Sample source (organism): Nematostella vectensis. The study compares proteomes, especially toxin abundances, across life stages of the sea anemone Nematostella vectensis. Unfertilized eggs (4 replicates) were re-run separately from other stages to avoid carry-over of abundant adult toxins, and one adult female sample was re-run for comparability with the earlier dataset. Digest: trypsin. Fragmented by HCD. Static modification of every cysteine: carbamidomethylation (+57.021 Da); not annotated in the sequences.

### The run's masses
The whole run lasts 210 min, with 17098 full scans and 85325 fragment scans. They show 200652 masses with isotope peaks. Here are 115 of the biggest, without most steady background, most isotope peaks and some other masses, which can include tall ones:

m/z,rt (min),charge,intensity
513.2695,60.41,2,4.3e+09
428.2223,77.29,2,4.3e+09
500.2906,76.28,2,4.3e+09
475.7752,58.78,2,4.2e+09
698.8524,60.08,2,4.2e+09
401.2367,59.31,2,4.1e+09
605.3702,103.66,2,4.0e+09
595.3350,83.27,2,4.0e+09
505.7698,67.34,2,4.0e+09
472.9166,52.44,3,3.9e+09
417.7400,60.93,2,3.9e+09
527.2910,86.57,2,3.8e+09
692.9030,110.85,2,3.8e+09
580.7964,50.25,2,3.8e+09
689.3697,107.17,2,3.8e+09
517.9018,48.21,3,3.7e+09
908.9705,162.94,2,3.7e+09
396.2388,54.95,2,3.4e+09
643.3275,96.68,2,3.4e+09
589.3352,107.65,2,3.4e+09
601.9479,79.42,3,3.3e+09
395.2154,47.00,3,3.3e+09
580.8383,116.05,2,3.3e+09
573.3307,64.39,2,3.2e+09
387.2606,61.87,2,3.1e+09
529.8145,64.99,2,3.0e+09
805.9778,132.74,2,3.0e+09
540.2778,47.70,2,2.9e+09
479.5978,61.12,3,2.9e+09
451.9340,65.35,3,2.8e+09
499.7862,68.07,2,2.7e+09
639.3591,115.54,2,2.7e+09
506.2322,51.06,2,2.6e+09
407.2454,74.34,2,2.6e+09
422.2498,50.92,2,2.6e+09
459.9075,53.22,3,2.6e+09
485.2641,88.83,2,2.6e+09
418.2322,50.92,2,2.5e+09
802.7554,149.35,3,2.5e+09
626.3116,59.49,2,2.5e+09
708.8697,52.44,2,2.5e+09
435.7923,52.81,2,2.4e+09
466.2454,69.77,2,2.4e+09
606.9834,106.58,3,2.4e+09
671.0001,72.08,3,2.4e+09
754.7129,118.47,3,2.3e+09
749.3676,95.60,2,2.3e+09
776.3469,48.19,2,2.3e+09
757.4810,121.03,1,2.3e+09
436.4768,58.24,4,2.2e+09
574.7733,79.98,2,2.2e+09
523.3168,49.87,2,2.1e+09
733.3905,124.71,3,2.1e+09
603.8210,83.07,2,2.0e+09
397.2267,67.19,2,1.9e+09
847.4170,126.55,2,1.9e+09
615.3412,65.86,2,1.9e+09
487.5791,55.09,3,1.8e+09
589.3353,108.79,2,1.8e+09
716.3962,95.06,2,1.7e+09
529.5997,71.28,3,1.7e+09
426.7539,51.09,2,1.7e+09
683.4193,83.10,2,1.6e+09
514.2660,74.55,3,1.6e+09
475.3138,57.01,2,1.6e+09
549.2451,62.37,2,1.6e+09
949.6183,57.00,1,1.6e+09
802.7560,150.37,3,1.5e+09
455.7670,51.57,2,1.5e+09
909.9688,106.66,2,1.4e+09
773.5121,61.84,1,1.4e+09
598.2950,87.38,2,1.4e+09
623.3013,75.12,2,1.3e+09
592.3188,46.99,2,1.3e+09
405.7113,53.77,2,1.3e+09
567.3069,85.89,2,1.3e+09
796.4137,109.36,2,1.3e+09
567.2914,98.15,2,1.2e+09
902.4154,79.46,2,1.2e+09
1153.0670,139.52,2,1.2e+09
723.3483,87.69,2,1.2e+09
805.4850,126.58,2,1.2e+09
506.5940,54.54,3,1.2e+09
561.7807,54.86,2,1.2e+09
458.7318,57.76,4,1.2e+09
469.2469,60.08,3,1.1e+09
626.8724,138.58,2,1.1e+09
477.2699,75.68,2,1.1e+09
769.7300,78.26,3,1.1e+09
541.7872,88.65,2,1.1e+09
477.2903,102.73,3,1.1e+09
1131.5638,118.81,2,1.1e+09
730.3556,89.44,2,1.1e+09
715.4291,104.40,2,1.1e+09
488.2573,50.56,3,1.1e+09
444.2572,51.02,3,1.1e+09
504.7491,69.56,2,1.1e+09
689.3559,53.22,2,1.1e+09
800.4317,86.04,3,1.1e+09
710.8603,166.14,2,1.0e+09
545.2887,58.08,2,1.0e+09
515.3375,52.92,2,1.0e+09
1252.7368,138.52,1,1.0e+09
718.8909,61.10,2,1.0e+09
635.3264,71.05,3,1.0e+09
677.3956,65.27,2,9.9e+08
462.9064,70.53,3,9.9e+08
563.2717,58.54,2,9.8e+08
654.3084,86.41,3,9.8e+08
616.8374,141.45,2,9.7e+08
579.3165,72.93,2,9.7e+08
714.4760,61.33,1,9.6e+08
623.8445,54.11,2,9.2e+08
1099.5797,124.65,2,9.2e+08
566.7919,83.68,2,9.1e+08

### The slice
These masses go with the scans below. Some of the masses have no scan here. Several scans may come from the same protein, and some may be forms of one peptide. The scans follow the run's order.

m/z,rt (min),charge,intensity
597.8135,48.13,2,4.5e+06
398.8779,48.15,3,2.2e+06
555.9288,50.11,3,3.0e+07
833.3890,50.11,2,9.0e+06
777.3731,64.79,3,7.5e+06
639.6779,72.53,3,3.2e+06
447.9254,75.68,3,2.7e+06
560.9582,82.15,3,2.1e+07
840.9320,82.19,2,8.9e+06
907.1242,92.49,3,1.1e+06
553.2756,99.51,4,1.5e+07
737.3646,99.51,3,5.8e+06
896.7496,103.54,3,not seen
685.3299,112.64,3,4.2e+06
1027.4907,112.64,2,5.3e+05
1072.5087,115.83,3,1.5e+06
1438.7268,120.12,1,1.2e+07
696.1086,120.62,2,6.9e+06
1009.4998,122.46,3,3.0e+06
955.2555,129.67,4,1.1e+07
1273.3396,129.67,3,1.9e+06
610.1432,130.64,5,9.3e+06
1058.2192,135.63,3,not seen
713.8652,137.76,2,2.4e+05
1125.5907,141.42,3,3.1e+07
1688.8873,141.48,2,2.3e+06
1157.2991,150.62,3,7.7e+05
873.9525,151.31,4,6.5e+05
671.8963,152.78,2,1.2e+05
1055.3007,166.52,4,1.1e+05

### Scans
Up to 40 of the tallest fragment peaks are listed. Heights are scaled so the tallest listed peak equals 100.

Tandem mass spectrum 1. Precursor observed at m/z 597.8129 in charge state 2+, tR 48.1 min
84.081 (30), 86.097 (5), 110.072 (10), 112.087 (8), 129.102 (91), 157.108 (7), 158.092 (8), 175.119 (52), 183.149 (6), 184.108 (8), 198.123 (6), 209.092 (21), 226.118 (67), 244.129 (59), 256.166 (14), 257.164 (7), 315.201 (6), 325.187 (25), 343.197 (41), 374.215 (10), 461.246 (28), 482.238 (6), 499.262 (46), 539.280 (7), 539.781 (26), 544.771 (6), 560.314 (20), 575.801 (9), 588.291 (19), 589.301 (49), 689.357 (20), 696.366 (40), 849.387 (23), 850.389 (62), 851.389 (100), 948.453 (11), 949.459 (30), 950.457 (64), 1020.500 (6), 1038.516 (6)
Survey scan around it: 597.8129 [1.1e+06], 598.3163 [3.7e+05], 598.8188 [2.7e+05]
Identified fragments:
m/z 175.119: y1
m/z 696.366: y6
m/z 1038.516: y9
m/z 499.262: b4
m/z 1020.500: b9
m/z 157.108: y1-H2O
m/z 158.092: y1-NH3
m/z 257.164: y2-NH3
m/z 482.238: b4-NH3
m/z 589.301: precursor-NH3²⁺
m/z 86.097: immonium L/I
m/z 112.087: immonium R-NH3
Rank 1: RLNDYGTTVR
Certainty: very likely, 90%
Alternative assignments: none

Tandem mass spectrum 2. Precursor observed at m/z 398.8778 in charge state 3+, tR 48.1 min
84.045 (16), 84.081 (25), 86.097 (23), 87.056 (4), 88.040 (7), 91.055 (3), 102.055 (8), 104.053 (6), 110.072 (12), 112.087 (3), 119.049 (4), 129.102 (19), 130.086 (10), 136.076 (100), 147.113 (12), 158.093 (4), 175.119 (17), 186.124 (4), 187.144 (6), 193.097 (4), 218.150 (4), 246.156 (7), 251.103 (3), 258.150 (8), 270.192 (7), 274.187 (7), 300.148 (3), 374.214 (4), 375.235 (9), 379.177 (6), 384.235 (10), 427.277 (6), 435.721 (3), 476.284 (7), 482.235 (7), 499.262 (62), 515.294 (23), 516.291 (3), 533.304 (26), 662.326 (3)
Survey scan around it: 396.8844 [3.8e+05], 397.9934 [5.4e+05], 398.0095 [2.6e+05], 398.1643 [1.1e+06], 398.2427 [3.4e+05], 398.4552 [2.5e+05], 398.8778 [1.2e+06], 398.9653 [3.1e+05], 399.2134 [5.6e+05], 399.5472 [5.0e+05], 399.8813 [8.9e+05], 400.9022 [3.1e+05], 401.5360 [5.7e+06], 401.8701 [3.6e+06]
Identified fragments:
m/z 175.119: y1
m/z 274.187: y2
m/z 375.235: y3
m/z 476.284: y4
m/z 533.304: y5
m/z 270.192: b2
m/z 384.235: b3
m/z 499.262: b4
m/z 662.326: b5
m/z 158.093: y1-NH3
m/z 515.294: y5-H2O
m/z 258.150: y5-H2O²⁺
m/z 482.235: b4-NH3
m/z 86.097: immonium L/I
m/z 87.056: immonium N
m/z 88.040: immonium D
m/z 112.087: immonium R-NH3
m/z 136.076: immonium Y
Rank 1: RLNDYGTTVR
Certainty: near certain, 99%
Alternative assignments: none

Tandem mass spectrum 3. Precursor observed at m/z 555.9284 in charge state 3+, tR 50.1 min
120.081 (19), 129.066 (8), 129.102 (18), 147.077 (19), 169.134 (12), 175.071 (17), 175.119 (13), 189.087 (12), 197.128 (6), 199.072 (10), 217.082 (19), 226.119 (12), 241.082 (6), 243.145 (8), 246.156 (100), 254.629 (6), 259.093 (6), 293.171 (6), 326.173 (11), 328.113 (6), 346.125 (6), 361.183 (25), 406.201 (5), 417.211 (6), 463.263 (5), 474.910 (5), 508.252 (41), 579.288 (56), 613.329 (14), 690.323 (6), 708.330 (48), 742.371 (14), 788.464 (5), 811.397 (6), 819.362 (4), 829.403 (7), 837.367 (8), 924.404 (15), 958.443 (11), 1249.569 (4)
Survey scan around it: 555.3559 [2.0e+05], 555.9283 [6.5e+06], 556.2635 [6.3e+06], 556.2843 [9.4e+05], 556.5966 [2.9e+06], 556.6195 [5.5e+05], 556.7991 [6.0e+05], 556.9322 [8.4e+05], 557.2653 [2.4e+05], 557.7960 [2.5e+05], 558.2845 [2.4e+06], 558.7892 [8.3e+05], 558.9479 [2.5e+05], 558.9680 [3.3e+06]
Identified fragments:
m/z 175.119: y1
m/z 246.156: y2
m/z 361.183: y3
m/z 508.252: y4
m/z 254.629: y4²⁺
m/z 579.288: y5
m/z 708.330: y6
m/z 837.367: y7
m/z 924.404: y8
m/z 1249.569: y11
m/z 175.071: b2
m/z 417.211: b4
m/z 613.329: b6
m/z 742.371: b7
m/z 829.403: b8
m/z 958.443: b9
m/z 690.323: y6-H2O
m/z 819.362: y7-H2O
m/z 811.397: b8-H2O
m/z 406.201: b8-H2O²⁺
m/z 147.077: a2
m/z 169.134: int PV-CO
m/z 189.087: int ES-CO
m/z 197.128: int PV
m/z 199.072: int ES-H2O
m/z 217.082: int ES
m/z 241.082: int EE-H2O
m/z 243.145: int NK
m/z 259.093: int EE
m/z 326.173: int PVE
m/z 328.113: int ESE-H2O
m/z 346.125: int ESE
m/z 120.081: immonium F
Rank 1: SSNKPVESEEAFDAR
Certainty: near certain, 99%
Alternative assignments: none

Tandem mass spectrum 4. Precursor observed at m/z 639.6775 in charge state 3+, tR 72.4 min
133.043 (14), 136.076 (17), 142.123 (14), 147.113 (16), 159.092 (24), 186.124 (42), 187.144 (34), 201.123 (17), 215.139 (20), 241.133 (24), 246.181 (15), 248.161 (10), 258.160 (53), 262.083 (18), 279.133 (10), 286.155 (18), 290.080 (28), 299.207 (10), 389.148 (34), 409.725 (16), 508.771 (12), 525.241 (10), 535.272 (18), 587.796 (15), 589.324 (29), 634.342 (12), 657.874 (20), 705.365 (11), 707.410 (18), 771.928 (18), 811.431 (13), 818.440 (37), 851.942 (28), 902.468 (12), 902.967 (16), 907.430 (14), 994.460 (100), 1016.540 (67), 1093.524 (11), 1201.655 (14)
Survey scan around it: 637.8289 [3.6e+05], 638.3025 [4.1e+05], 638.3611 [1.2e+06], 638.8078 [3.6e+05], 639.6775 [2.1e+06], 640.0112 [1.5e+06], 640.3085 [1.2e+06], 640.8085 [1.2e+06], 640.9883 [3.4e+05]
Identified fragments:
m/z 147.113: y1
m/z 248.161: y2
m/z 818.440: y7
m/z 409.725: y7²⁺
m/z 1016.540: y9
m/z 508.771: y9²⁺
m/z 1201.655: y11
m/z 657.874: y12²⁺
m/z 707.410: y13²⁺
m/z 771.928: y14²⁺
m/z 851.942: y15²⁺
m/z 902.468: y16²⁺
m/z 215.139: b2
m/z 187.144: a2
m/z 299.207: int IGK
m/z 389.148: int CEV
m/z 133.043: immonium C(cam)
m/z 159.092: immonium W
m/z 902.967: y16²⁺ 13C
Rank 1: LTCEVIGKPTPSVTWTK
Certainty: near certain, 99%
Alternative assignments: none

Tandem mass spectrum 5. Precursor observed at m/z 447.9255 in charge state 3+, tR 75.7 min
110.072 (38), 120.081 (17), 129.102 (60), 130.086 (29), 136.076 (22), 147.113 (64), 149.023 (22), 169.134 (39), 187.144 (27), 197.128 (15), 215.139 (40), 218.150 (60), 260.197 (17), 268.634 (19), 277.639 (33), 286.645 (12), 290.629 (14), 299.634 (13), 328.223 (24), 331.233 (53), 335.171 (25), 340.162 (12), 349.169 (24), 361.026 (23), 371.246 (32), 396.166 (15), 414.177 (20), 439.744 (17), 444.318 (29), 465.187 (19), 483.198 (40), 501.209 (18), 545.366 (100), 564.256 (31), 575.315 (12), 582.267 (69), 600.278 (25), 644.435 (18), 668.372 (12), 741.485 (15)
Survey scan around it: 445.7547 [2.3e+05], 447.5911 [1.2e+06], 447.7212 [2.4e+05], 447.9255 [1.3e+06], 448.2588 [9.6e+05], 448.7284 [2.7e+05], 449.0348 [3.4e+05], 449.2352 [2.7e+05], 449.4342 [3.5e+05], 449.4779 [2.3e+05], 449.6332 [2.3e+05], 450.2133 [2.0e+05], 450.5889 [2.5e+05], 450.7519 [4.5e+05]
Identified fragments:
m/z 147.113: y1
m/z 218.150: y2
m/z 331.233: y3
m/z 444.318: y4
m/z 545.366: y5
m/z 644.435: y6
m/z 741.485: y7
m/z 371.246: y7²⁺
m/z 414.177: b3
m/z 501.209: b4
m/z 600.278: b5
m/z 349.169: b6²⁺
m/z 129.102: y1-H2O
m/z 130.086: y1-NH3
m/z 396.166: b3-H2O
m/z 483.198: b4-H2O
m/z 582.267: b5-H2O
m/z 340.162: b6-H2O²⁺
m/z 169.134: int VP-CO
m/z 187.144: int TL-CO
m/z 197.128: int VP
m/z 215.139: int TL
m/z 328.223: int TLL
m/z 110.072: immonium H
m/z 120.081: immonium F
Rank 1: EFHSVPVTLLAK as its M+1 isotope
Certainty: near certain, 99%
Alternative assignments: none

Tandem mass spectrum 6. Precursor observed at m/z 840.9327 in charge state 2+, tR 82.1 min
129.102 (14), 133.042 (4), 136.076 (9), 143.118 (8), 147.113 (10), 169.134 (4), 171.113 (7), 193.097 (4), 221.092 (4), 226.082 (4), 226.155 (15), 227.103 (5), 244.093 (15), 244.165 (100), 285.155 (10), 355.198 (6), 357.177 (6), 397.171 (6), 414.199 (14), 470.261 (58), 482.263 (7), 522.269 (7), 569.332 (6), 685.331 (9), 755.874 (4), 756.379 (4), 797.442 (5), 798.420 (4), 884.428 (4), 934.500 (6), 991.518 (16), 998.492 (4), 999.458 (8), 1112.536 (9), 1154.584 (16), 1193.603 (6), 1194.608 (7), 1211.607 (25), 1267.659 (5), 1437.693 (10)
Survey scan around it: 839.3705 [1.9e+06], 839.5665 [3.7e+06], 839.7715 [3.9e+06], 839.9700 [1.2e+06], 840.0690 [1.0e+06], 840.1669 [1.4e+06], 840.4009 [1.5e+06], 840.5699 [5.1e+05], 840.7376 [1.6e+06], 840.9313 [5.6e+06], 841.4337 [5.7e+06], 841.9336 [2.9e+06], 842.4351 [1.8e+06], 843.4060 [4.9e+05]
Identified fragments:
m/z 147.113: y1
m/z 244.165: y2
m/z 470.261: y4
m/z 569.332: y5
m/z 797.442: y7
m/z 934.500: y8
m/z 991.518: y9
m/z 1154.584: y10
m/z 1267.659: y11
m/z 755.874: y13²⁺
m/z 171.113: b2
m/z 285.155: b3
m/z 414.199: b4
m/z 884.428: b8
m/z 999.458: b9
m/z 1112.536: b10
m/z 1211.607: b11
m/z 1437.693: b13
m/z 129.102: y1-H2O
m/z 226.155: y2-H2O
m/z 355.198: y3-H2O
m/z 397.171: b4-NH3
m/z 1193.603: b11-H2O
m/z 143.118: a2
m/z 193.097: int YG-CO
m/z 221.092: int YG
m/z 226.082: int NE-H2O
m/z 227.103: int PE
m/z 244.093: int NE
m/z 357.177: int LNE
m/z 136.076: immonium Y
m/z 756.379: y13²⁺ 13C
m/z 1194.608: b11-H2O 13C
Rank 1: GLNELYGHDLVPEPK
Certainty: near certain, 99%
Alternative assignments: none

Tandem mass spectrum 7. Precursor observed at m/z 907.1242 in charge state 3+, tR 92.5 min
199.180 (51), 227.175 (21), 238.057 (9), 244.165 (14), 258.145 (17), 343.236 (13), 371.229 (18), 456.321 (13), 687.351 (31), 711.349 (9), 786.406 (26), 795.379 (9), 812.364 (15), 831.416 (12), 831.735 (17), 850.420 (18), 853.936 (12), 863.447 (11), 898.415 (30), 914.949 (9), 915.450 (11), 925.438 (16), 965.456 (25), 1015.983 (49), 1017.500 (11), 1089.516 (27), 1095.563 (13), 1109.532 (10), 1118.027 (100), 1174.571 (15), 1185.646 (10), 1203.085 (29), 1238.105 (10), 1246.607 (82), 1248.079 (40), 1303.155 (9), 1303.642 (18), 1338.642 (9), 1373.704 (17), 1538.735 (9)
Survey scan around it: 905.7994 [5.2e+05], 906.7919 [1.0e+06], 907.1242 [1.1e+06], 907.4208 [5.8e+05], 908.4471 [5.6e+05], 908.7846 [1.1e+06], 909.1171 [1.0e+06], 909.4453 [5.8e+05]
Identified fragments:
m/z 850.420: y14²⁺
m/z 914.949: y15²⁺
m/z 965.456: y16²⁺
m/z 1015.983: y17²⁺
m/z 1089.516: y18²⁺
m/z 1118.027: y19²⁺
m/z 1174.571: y20²⁺
m/z 1203.085: y21²⁺
m/z 1246.607: y22²⁺
m/z 1303.155: y23²⁺
m/z 227.175: b2
m/z 371.229: b4
m/z 1109.532: y19-NH3²⁺
m/z 1238.105: y22-NH3²⁺
m/z 199.180: a2
m/z 343.236: a4
m/z 258.145: int LSG
m/z 915.450: y15²⁺ 13C
Rank 1: ILSGLGFTTEMQQRPVNHFSGGWR as its M+1 isotope
Certainty: very likely, 90%
Alternative assignments: none

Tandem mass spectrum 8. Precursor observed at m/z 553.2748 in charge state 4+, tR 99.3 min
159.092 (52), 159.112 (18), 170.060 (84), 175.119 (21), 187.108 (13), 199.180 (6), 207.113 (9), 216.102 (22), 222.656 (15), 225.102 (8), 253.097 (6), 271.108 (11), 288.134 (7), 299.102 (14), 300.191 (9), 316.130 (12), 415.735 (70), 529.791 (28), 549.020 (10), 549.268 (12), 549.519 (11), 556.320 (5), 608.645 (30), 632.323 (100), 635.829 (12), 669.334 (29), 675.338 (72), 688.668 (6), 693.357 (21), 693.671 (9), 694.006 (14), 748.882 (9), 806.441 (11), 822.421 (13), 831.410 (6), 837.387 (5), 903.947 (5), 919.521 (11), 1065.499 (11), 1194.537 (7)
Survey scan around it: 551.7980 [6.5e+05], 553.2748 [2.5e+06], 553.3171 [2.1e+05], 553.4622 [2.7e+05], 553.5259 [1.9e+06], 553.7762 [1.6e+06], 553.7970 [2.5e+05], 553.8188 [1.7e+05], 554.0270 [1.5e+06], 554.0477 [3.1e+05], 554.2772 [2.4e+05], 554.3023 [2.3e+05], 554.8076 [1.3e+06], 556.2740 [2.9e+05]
Identified fragments:
m/z 175.119: y1
m/z 222.656: y3²⁺
m/z 415.735: y6²⁺
m/z 529.791: y8²⁺
m/z 635.829: y10²⁺
m/z 608.645: y14³⁺
m/z 632.323: y15³⁺
m/z 675.338: y16³⁺
m/z 316.130: b2
m/z 556.320: y4-NH3
m/z 748.882: y12-NH3²⁺
m/z 822.421: y13-NH3²⁺
m/z 903.947: y14-NH3²⁺
m/z 288.134: a2
m/z 549.020: precursor-NH3⁴⁺
m/z 159.092: immonium W
m/z 549.268: precursor-NH3⁴⁺ 13C
m/z 549.519: precursor-NH3⁴⁺ 13C2
Rank 1: WEAYFSRPDIDAWELRR
Certainty: near certain, 99%
Alternative assignments: none
Probably mixed in: SVLIGDFLNK, charge 2, m/z 553.32; its peaks: b2 187.108, b3 300.191, y6 693.357, y7 806.441, y8 919.521

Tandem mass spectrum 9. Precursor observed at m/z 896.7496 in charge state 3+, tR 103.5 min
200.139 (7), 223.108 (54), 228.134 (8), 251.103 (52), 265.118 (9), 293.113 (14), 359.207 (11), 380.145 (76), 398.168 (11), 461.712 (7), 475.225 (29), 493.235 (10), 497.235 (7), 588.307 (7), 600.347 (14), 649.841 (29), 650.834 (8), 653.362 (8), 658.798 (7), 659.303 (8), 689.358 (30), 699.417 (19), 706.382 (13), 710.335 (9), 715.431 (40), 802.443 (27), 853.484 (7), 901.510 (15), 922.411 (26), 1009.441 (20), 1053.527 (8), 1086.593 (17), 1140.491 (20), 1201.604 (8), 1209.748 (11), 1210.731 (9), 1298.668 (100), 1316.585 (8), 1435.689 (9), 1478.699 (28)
Identified fragments:
m/z 710.335: y6
m/z 922.411: y8
m/z 461.712: y8²⁺
m/z 1009.441: y9
m/z 1140.491: y10
m/z 293.113: b2
m/z 200.139: y2-H2O
m/z 493.235: y4-NH3
m/z 1435.689: y13-H2O
m/z 1316.585: b11-H2O
m/z 658.798: b11-H2O²⁺
m/z 265.118: a2
m/z 659.303: b11-H2O²⁺ 13C
Rank 1: EYFVDNTHNLTLVMSPDAEYEAK as its M+2 isotope
Certainty: toss-up, 60%
Alternative assignments: none of these, toss-up, 40%

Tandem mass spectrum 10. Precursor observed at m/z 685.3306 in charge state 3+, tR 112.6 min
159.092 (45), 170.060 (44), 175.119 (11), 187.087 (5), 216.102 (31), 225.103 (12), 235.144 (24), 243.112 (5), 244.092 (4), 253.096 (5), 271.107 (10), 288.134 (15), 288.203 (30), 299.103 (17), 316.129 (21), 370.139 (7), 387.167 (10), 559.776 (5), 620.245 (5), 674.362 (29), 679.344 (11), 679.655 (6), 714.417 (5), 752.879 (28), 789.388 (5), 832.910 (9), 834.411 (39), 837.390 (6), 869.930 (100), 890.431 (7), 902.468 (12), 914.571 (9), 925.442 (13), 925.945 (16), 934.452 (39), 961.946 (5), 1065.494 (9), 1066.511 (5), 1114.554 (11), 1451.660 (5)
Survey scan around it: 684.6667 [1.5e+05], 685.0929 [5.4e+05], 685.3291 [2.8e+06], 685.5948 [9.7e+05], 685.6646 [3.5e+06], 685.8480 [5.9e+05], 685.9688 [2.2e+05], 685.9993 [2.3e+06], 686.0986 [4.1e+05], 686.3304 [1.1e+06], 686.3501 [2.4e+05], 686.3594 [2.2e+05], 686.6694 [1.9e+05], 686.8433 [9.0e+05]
Identified fragments:
m/z 175.119: y1
m/z 288.203: y2
m/z 674.362: y5
m/z 789.388: y6
m/z 902.468: y7
m/z 1114.554: y9
m/z 679.344: y11²⁺
m/z 752.879: y12²⁺
m/z 834.411: y13²⁺
m/z 869.930: y14²⁺
m/z 934.452: y15²⁺
m/z 316.129: b2
m/z 387.167: b3
m/z 1451.660: b12
m/z 925.442: y15-H2O²⁺
m/z 925.945: y15-NH3²⁺
m/z 288.134: a2
m/z 679.655: precursor-NH3³⁺
m/z 159.092: immonium W
Rank 1: WEAYFSRPDIDAWELR
Certainty: near certain, 99%
Alternative assignments: none

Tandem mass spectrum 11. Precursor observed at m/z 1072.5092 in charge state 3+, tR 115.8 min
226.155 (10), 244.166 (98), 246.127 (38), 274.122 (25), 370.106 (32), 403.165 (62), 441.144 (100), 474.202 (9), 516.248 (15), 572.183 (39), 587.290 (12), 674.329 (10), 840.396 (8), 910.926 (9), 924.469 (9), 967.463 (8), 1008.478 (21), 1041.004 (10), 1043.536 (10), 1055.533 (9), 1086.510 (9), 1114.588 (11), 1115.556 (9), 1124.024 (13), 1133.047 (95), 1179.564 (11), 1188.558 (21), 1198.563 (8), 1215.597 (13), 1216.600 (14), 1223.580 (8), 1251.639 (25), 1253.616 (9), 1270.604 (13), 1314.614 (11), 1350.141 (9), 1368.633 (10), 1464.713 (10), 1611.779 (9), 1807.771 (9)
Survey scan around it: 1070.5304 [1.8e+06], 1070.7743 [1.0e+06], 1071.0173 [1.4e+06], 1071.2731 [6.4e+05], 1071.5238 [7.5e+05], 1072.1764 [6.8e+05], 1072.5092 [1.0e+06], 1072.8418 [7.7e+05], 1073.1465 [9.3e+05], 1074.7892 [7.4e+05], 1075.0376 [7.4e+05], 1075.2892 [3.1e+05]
Identified fragments:
m/z 244.166: y2
m/z 924.469: y8
m/z 1055.533: y9
m/z 1251.639: y11
m/z 1611.779: y14
m/z 1350.141: y24²⁺
m/z 274.122: b2
m/z 403.165: b3
m/z 516.248: b4
m/z 587.290: b5
m/z 674.329: b6
m/z 1314.614: b23²⁺
m/z 226.155: y2-H2O
m/z 1198.563: y21-NH3²⁺
m/z 246.127: a2
Rank 1: CLELASQQNTTEDLSCLPVMHISDIDPK as its M+1 isotope
Certainty: very likely, 90%
Alternative assignments: none

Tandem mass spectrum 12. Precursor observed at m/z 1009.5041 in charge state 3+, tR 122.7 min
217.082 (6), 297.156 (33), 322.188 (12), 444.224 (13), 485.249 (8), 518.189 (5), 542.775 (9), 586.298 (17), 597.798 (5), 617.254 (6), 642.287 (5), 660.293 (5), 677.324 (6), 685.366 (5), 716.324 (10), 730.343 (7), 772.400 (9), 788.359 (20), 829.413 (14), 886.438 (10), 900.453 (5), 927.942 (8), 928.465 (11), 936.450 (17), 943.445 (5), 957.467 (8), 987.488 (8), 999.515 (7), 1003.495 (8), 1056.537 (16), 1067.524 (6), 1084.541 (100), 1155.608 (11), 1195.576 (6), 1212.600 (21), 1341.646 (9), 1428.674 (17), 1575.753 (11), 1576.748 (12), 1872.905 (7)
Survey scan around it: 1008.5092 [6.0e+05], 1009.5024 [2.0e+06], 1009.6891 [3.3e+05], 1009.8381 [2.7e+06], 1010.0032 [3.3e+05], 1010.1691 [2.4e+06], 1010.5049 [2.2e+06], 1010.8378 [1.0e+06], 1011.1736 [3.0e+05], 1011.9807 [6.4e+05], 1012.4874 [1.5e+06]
Identified fragments:
m/z 322.188: y2
m/z 485.249: y3
m/z 586.298: y4
m/z 685.366: y5
m/z 772.400: y6
m/z 886.438: y7
m/z 987.488: y8
m/z 1084.541: y9
m/z 542.775: y9²⁺
m/z 1212.600: y10
m/z 1341.646: y11
m/z 1428.674: y12
m/z 1575.753: y13
m/z 936.450: y16²⁺
m/z 716.324: b6
m/z 829.413: b7
m/z 999.515: b9
m/z 1056.537: b10
m/z 1155.608: b11
m/z 1067.524: y9-NH3
m/z 1195.576: y10-NH3
m/z 597.798: y10-H2O²⁺
m/z 927.942: y16-NH3²⁺
m/z 1003.495: precursor-H2O³⁺
m/z 217.082: int SE
m/z 297.156: int PAQ
m/z 444.224: int CIVA
m/z 518.189: int LDEC
m/z 1576.748: y13 13C
Rank 1: VVLDECIVAGVPAQFSEQPTNSVTYFR
Certainty: near certain, 99%
Alternative assignments: none

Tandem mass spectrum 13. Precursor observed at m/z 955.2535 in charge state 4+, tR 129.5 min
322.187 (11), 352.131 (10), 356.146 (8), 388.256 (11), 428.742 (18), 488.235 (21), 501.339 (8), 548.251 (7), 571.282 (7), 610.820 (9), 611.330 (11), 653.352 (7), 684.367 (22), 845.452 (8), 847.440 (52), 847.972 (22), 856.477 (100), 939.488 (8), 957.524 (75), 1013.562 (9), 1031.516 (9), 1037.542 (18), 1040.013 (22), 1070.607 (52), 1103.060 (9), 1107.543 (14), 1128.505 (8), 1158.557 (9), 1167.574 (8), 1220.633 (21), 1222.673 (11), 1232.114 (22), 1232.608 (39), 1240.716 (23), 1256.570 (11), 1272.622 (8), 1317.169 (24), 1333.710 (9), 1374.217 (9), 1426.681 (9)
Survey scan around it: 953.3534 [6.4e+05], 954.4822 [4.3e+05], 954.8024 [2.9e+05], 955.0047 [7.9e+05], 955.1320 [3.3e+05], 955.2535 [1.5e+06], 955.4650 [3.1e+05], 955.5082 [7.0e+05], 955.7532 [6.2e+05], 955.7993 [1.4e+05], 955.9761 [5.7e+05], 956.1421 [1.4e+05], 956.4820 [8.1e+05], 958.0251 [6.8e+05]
Identified fragments:
m/z 388.256: y4
m/z 501.339: y5
m/z 856.477: y8
m/z 428.742: y8²⁺
m/z 957.524: y9
m/z 1070.607: y10
m/z 1240.716: y12
m/z 571.282: b6
m/z 684.367: b7
m/z 847.440: b8
m/z 1107.543: b10
m/z 1220.633: b11
m/z 610.820: b11²⁺
m/z 1333.710: b12
m/z 939.488: b16²⁺
m/z 1037.542: b18²⁺
m/z 1103.060: b19²⁺
m/z 1167.574: b20²⁺
m/z 1232.114: b21²⁺
m/z 1317.169: b23²⁺
m/z 356.146: int PEE
m/z 1232.608: b21²⁺ 13C
Rank 1: AAGNKEIYPYILQQCKPVMEELGILTPEELGLAK as its M+2 isotope
Certainty: near certain, 99%
Alternative assignments: none

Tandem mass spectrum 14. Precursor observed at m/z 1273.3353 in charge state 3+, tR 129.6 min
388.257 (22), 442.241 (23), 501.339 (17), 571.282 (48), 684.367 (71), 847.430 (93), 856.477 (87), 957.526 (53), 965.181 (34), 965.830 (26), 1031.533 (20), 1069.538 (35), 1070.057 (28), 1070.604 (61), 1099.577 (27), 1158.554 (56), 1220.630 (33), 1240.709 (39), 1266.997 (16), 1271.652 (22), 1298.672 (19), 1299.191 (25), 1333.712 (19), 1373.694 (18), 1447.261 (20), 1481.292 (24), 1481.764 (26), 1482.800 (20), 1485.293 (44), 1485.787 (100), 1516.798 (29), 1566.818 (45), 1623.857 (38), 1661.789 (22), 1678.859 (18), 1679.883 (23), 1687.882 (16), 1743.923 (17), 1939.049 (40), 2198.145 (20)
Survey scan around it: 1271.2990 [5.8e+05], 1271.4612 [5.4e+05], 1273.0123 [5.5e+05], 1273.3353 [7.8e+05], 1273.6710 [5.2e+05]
Identified fragments:
m/z 388.257: y4
m/z 501.339: y5
m/z 856.477: y8
m/z 957.526: y9
m/z 1070.604: y10
m/z 1240.709: y12
m/z 1939.049: y18
m/z 1485.293: y26²⁺
m/z 1566.818: y27²⁺
m/z 1687.882: y29²⁺
m/z 442.241: b5
m/z 571.282: b6
m/z 684.367: b7
m/z 847.430: b8
m/z 1220.630: b11
m/z 1333.712: b12
m/z 1373.694: b24²⁺
m/z 1266.997: precursor-NH3³⁺
m/z 1485.787: y26²⁺ 13C
Rank 1: AAGNKEIYPYILQQCKPVMEELGILTPEELGLAK as its M+2 isotope
Certainty: very likely, 90%
Alternative assignments: none

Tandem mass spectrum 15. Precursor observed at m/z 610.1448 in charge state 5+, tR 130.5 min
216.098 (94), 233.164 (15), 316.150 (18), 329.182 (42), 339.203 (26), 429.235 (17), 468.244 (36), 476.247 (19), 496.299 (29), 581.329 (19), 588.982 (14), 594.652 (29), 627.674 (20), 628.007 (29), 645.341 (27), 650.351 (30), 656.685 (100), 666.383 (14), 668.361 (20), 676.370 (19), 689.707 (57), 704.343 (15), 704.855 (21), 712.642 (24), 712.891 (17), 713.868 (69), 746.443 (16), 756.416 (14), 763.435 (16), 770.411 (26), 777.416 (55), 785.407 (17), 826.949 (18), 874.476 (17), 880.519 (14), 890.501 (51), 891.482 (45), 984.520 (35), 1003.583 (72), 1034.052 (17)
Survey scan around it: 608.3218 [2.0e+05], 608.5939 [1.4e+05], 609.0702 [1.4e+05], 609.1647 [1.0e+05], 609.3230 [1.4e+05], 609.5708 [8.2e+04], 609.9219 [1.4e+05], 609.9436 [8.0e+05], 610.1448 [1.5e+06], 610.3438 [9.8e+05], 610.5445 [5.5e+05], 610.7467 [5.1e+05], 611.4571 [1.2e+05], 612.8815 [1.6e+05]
Identified fragments:
m/z 496.299: y4
m/z 746.443: y6
m/z 645.341: y12²⁺
m/z 713.868: y13²⁺
m/z 476.247: y13³⁺
m/z 770.411: y14²⁺
m/z 826.949: y15²⁺
m/z 891.482: y16²⁺
m/z 594.652: y16³⁺
m/z 627.674: y17³⁺
m/z 984.520: y18²⁺
m/z 656.685: y18³⁺
m/z 1034.052: y19²⁺
m/z 689.707: y19³⁺
m/z 756.416: y21³⁺
m/z 666.383: b6
m/z 429.235: y7-NH3²⁺
m/z 704.855: y13-H2O²⁺
m/z 316.150: int SVE
m/z 339.203: int PIQ
m/z 468.244: int PIQE
m/z 581.329: int PIQEL
m/z 668.361: int PIQELS
m/z 628.007: y17³⁺ 13C
Rank 1: VVPIQELSLVSVELIHDATGAQHLHIAR as its M+1 isotope
Certainty: very likely, 90%
Alternative assignments: none

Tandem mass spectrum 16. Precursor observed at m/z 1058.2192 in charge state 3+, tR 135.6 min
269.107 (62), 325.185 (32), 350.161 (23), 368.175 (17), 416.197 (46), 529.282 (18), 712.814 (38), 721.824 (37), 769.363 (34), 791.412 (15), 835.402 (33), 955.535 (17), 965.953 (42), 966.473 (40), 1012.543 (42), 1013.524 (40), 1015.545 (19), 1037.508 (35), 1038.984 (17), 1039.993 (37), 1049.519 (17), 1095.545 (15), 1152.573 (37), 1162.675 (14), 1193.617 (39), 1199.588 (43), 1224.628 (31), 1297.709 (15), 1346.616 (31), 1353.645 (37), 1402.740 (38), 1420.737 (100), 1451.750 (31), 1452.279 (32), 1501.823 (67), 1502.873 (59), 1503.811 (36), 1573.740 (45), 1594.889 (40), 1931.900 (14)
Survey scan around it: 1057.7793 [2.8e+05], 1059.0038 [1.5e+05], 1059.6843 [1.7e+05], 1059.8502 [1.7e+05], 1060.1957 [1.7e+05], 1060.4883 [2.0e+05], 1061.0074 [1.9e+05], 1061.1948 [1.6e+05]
Identified fragments:
m/z 1162.675: y11
m/z 1501.823: y14
m/z 269.107: b2
m/z 368.175: b3
m/z 721.824: b13²⁺
m/z 350.161: b3-H2O
m/z 712.814: b13-H2O²⁺
m/z 769.363: b14-H2O²⁺
m/z 325.185: int LPN
Rank 1: HMVYADDTSALHTILPNQFGASLLNSLLK as its M+3 isotope
Certainty: toss-up, 60%
Alternative assignments: none of these, toss-up, 40%

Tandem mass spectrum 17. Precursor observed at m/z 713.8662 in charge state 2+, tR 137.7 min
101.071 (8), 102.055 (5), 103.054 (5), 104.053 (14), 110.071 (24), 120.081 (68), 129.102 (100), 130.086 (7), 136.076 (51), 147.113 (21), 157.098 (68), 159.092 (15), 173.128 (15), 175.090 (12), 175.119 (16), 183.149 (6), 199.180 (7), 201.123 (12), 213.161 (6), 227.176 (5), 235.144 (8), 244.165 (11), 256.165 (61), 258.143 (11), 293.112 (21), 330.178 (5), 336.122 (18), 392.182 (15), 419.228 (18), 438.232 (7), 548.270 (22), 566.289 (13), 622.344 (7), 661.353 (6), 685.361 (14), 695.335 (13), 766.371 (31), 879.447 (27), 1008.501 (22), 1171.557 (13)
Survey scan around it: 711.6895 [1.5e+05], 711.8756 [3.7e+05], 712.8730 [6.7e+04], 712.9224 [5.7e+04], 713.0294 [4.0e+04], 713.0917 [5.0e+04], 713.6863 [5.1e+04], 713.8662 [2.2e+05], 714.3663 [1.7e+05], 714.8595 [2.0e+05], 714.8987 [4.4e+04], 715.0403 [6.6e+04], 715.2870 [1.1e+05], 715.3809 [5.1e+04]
Identified fragments:
m/z 147.113: y1
m/z 438.232: y3
m/z 566.289: y4
m/z 695.335: y5
m/z 766.371: y6
m/z 879.447: y7
m/z 1008.501: y8
m/z 1171.557: y9
m/z 157.098: b1
m/z 256.165: b2
m/z 419.228: b3
m/z 548.270: b4
m/z 661.353: b5
m/z 130.086: y1-NH3
m/z 258.143: y2-NH3
m/z 129.102: a1
m/z 293.112: int YE
m/z 392.182: int VYE
m/z 101.071: immonium Q
m/z 102.055: immonium E
m/z 136.076: immonium Y
Rank 1: (+43.01)-IVYEIAEQYQK
Certainty: very likely, 90%
Alternative assignments: none

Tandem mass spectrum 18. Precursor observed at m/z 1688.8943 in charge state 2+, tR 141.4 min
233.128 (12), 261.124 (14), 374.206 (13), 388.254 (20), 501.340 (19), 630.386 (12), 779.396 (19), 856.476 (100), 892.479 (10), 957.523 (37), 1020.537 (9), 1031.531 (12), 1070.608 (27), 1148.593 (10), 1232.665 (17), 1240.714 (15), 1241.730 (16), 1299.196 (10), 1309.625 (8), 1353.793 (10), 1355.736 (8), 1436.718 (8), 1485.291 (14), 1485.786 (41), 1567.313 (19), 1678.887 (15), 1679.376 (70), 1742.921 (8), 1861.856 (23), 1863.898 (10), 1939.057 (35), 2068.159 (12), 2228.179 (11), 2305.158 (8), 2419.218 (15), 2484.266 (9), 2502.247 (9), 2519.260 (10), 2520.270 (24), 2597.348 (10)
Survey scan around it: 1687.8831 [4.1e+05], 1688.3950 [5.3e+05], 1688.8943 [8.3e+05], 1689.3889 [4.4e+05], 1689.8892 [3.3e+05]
Identified fragments:
m/z 388.254: y4
m/z 501.340: y5
m/z 630.386: y6
m/z 856.476: y8
m/z 957.523: y9
m/z 1070.608: y10
m/z 1240.714: y12
m/z 1353.793: y13
m/z 1742.921: y16
m/z 1939.057: y18
m/z 2484.266: y22
m/z 2597.348: y23
m/z 1485.786: y26²⁺
m/z 1567.313: y27²⁺
m/z 779.396: b6
m/z 892.479: b7
m/z 1020.537: b8
m/z 2419.218: b20
m/z 2520.270: b21
m/z 2502.247: b21-H2O
m/z 1679.376: precursor-H2O²⁺
m/z 233.128: int YP-CO
m/z 261.124: int YP
m/z 374.206: int IYP
Rank 1: EIYPYILQQ(+0.98)CKPVMEELGILTPEELGLAK as its M+1 isotope
Certainty: likely, 75%
Alternative assignments: EIYPYILQQCKPVMEELGILTPEELGLAK as its M+2 isotope, long shot, 5%; EIYPYILQ(+0.98)QCKPVMEELGILTPEELGLAK as its M+1 isotope, long shot, 5%

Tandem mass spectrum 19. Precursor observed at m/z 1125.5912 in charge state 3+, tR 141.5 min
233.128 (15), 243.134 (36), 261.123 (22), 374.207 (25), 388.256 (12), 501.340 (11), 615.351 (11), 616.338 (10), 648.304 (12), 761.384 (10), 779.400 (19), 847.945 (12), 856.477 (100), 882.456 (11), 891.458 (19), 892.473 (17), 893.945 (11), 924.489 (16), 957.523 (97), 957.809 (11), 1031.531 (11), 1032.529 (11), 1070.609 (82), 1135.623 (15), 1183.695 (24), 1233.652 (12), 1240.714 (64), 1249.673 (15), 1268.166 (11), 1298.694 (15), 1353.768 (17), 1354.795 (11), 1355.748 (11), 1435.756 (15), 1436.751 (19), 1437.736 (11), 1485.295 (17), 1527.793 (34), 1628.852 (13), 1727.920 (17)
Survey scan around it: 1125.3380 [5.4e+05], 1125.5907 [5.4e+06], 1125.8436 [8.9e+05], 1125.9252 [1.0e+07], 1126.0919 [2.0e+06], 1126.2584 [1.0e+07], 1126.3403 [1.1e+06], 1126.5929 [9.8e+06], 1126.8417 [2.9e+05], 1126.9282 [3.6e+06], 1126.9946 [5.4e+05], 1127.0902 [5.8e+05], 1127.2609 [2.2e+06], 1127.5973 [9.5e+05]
Identified fragments:
m/z 388.256: y4
m/z 501.340: y5
m/z 856.477: y8
m/z 957.523: y9
m/z 1070.609: y10
m/z 1183.695: y11
m/z 1240.714: y12
m/z 1298.694: y23²⁺
m/z 1485.295: y26²⁺
m/z 243.134: b2
m/z 779.400: b6
m/z 892.473: b7
m/z 882.456: b14²⁺
m/z 1437.736: b24²⁺
m/z 1233.652: y22-NH3²⁺
m/z 648.304: b5-H2O
m/z 761.384: b6-H2O
m/z 233.128: int YP-CO
m/z 261.123: int YP
m/z 374.207: int IYP
m/z 615.351: int PYILQ
Rank 1: EIYPYILQQCKPVMEELGILTPEELGLAK
Certainty: very likely, 90%
Alternative assignments: none

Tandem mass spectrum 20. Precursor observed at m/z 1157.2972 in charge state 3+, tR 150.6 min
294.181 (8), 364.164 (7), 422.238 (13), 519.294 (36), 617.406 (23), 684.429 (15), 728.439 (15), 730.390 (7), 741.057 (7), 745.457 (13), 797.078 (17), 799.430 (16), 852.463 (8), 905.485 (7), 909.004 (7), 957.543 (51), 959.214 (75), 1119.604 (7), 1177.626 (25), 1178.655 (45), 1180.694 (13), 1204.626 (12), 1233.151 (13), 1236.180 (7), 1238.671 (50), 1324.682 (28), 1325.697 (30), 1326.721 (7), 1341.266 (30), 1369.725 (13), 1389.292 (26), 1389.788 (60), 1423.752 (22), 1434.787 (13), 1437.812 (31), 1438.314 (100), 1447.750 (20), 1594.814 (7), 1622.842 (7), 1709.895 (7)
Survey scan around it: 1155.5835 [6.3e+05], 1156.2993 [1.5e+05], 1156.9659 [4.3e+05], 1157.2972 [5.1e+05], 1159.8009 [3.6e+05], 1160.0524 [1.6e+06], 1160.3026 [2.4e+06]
Identified fragments:
m/z 294.181: y2
m/z 617.406: y5
m/z 745.457: y6
m/z 957.543: y8
m/z 1177.626: y10
m/z 1324.682: y11
m/z 1423.752: y12
m/z 1178.655: y21²⁺
m/z 1236.180: y22²⁺
m/z 1341.266: y24²⁺
m/z 1389.788: y25²⁺
m/z 1438.314: y26²⁺
m/z 728.439: y6-NH3
m/z 422.238: y7-NH3²⁺
m/z 364.164: b3-H2O
Rank 1: FSFPNPPPLN(+0.98)PPILGLKDVVFGYPDQPILFK as its M+2 isotope
Certainty: very likely, 85%
Alternative assignments: none of these, long shot, 15%

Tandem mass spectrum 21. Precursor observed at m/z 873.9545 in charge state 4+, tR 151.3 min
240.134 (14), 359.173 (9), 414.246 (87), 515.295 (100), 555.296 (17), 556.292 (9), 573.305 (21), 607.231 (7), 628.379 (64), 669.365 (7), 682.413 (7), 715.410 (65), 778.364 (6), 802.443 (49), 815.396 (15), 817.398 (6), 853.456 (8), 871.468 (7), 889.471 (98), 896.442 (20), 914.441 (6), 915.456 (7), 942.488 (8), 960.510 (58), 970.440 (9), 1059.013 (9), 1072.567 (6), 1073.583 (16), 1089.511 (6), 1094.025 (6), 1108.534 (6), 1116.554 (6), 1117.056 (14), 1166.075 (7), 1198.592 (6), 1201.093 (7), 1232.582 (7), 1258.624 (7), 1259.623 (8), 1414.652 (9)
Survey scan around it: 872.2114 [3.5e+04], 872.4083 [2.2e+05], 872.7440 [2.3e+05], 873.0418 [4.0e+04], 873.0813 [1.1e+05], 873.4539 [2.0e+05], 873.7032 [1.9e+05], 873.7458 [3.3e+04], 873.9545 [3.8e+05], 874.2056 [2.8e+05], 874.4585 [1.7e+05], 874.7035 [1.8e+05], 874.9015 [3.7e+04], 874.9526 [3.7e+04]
Identified fragments:
m/z 414.246: y4
m/z 515.295: y5
m/z 628.379: y6
m/z 715.410: y7
m/z 802.443: y8
m/z 889.471: y9
m/z 960.510: y10
m/z 1073.583: y11
m/z 573.305: b5
m/z 1072.567: b10
m/z 1116.554: b22²⁺
m/z 1166.075: b23²⁺
m/z 871.468: y9-H2O
m/z 942.488: y10-H2O
m/z 555.296: b5-H2O
m/z 669.365: b6-NH3
m/z 1201.093: b24-NH3²⁺
m/z 240.134: int PAA
m/z 359.173: int INM
m/z 1117.056: b22²⁺ 13C
Rank 1: TLINMLASDLASSIAQSGHSYAVSLASSSLTPAAR as its M+2 isotope
Certainty: very likely, 90%
Alternative assignments: none

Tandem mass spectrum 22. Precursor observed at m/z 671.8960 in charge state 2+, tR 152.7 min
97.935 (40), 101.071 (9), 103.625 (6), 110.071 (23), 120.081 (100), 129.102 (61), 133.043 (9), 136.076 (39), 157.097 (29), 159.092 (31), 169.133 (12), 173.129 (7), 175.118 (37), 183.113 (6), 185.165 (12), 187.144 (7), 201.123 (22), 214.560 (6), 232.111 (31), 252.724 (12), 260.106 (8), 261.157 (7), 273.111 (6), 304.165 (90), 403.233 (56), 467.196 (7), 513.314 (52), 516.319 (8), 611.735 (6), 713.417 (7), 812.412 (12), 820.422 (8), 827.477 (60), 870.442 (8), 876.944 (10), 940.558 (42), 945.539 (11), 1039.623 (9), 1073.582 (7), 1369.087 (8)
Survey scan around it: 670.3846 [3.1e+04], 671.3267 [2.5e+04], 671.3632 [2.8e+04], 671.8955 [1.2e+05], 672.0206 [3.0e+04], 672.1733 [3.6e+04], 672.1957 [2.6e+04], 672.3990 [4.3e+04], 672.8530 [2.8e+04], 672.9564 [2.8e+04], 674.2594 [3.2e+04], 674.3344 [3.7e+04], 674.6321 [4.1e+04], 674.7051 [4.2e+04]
Identified fragments:
m/z 175.118: y1
m/z 513.314: y4
m/z 827.477: y7
m/z 940.558: y8
m/z 1039.623: y9
m/z 157.097: b1
m/z 304.165: b2
m/z 403.233: b3
m/z 516.319: b4
m/z 129.102: a1
m/z 173.129: int SL-CO
m/z 183.113: int SL-H2O
m/z 201.123: int SL
m/z 101.071: immonium Q
m/z 120.081: immonium F
Rank 1: (+43.01)-LFVINSLPQLR
Certainty: very likely, 90%
Alternative assignments: none

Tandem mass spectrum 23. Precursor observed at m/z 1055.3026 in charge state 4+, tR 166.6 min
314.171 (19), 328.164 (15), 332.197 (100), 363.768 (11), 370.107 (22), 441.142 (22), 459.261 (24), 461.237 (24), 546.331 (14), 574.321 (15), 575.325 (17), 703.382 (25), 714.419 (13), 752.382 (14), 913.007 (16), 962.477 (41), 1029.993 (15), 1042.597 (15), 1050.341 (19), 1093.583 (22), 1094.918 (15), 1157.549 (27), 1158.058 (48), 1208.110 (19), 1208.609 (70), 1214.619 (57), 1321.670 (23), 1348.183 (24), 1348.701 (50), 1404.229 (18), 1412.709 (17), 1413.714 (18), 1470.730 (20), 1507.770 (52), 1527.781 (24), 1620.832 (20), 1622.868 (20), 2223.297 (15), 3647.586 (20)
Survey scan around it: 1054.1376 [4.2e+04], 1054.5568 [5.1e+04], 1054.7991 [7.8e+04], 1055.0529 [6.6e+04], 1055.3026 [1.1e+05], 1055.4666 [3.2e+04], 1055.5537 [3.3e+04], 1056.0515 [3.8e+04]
Identified fragments:
m/z 575.325: y4
m/z 703.382: y5
m/z 1093.583: y8
m/z 1208.609: y9
m/z 1321.670: y10
m/z 1507.770: y11
m/z 1620.832: y12
m/z 1348.183: y22²⁺
m/z 1412.709: y23²⁺
m/z 1214.619: y30³⁺
m/z 332.197: b3
m/z 574.321: b5
m/z 1404.229: y23-NH3²⁺
Rank 1: ALFLEPTFLMLDEPTNHLDLNAVIWLDNYLQNWKK as its M+3 isotope
Certainty: likely, 75%
Alternative assignments: ALFLEPTFLMLDEPTN(+0.98)HLDLNAVIWLDNYLQNWKK as its M+2 isotope, long shot, 5%; ALFLEPTFLMLDEPTNHLDLN(+0.98)AVIWLDNYLQNWKK as its M+2 isotope, long shot, 5%

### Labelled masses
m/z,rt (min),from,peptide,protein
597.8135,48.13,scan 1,RLNDYGTTVR,"Cytochrome c oxidase subunit 5A, mitochondrial (A7SX99)"
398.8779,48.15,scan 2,RLNDYGTTVR,"Cytochrome c oxidase subunit 5A, mitochondrial (A7SX99)"
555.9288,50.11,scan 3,SSNKPVESEEAFDAR,"Cytochrome c oxidase subunit 5A, mitochondrial (A7SX99)"
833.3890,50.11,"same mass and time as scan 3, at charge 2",SSNKPVESEEAFDAR,"Cytochrome c oxidase subunit 5A, mitochondrial (A7SX99)"
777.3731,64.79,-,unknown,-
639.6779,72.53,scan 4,LTCEVIGKPTPSVTWTK,a variant or close relative of Ig-like domain-containing protein (A7RTE3)
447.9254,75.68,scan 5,EFHSVPVTLLAK as its M+1 isotope,G-protein coupled receptors family 1 profile domain-containing protein (A7SDA7)
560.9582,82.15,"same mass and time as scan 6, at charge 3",GLNELYGHDLVPEPK,"Cytochrome c oxidase subunit 5A, mitochondrial (A7SX99)"
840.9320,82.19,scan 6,GLNELYGHDLVPEPK,"Cytochrome c oxidase subunit 5A, mitochondrial (A7SX99)"
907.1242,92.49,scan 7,ILSGLGFTTEMQQRPVNHFSGGWR as its M+1 isotope,ATP-binding cassette sub-family F member 1 (A7SNE4)
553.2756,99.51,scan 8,WEAYFSRPDIDAWELRR,"Cytochrome c oxidase subunit 5A, mitochondrial (A7SX99)"
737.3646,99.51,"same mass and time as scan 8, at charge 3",WEAYFSRPDIDAWELRR,"Cytochrome c oxidase subunit 5A, mitochondrial (A7SX99)"
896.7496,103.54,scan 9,EYFVDNTHNLTLVMSPDAEYEAK as its M+2 isotope (uncertain),"Presequence protease, mitochondrial (A7RPA0), if the peptide is right"
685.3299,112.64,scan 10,WEAYFSRPDIDAWELR,"Cytochrome c oxidase subunit 5A, mitochondrial (A7SX99)"
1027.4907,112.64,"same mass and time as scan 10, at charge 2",WEAYFSRPDIDAWELR,"Cytochrome c oxidase subunit 5A, mitochondrial (A7SX99)"
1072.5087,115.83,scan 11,CLELASQQNTTEDLSCLPVMHISDIDPK as its M+1 isotope,"Presequence protease, mitochondrial (A7RPA0)"
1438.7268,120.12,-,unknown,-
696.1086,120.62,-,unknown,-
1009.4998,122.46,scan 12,VVLDECIVAGVPAQFSEQPTNSVTYFR,"Presequence protease, mitochondrial (A7RPA0)"
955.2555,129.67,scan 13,AAGNKEIYPYILQQCKPVMEELGILTPEELGLAK as its M+2 isotope,"Cytochrome c oxidase subunit 5A, mitochondrial (A7SX99)"
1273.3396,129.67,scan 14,AAGNKEIYPYILQQCKPVMEELGILTPEELGLAK as its M+2 isotope,"Cytochrome c oxidase subunit 5A, mitochondrial (A7SX99)"
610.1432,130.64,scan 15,VVPIQELSLVSVELIHDATGAQHLHIAR as its M+1 isotope,"Presequence protease, mitochondrial (A7RPA0)"
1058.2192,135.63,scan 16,HMVYADDTSALHTILPNQFGASLLNSLLK as its M+3 isotope (uncertain),"G-protein coupled receptors family 1 profile domain-containing protein (A7SDA7), if the peptide is right"
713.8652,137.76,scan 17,(+43.01)-IVYEIAEQYQK,Ig-like domain-containing protein (A7RTE3)
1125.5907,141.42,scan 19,EIYPYILQQCKPVMEELGILTPEELGLAK,"Cytochrome c oxidase subunit 5A, mitochondrial (A7SX99)"
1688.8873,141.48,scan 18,EIYPYILQQ(+0.98)CKPVMEELGILTPEELGLAK as its M+1 isotope (uncertain),"Cytochrome c oxidase subunit 5A, mitochondrial (A7SX99)"
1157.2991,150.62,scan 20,FSFPNPPPLN(+0.98)PPILGLKDVVFGYPDQPILFK as its M+2 isotope,ATP-binding cassette sub-family F member 1 (A7SNE4)
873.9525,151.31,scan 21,TLINMLASDLASSIAQSGHSYAVSLASSSLTPAAR as its M+2 isotope,"Presequence protease, mitochondrial (A7RPA0)"
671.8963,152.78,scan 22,(+43.01)-LFVINSLPQLR,U2A'/phosphoprotein 32 family A C-terminal domain-containing protein (A7RTT8)
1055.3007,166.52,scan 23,ALFLEPTFLMLDEPTNHLDLNAVIWLDNYLQNWKK as its M+3 isotope (uncertain),ATP-binding cassette sub-family F member 1 (A7SNE4)

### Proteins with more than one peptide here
- Scans 1, 2, 3, 6, 8, 10, 13, 14, 18 and 19: 7 peptides of Cytochrome c oxidase subunit 5A, mitochondrial (NEMVEDRAFT_v1g175253, A7SX99). These scans cover residues 2-48, 59-68 and 77-110 of its 110 residues.
- Scans 4 and 17: 2 peptides of Ig-like domain-containing protein (NEMVEDRAFT_v1g240549, A7RTE3) or of its close relatives.
- Scans 7, 20 and 23: 3 peptides of ATP-binding cassette sub-family F member 1 (NEMVEDRAFT_v1g172449, A7SNE4). These scans cover residues 156-179, 187-221 and 336-366 of its 569 residues.
- Scans 11, 12, 15 and 21: 4 peptides of Presequence protease, mitochondrial (NEMVEDRAFT_v1g88690, A7RPA0). These scans cover residues 16-43, 503-530, 534-560 and 662-696 of its 1001 residues. Scan 9 may belong here too.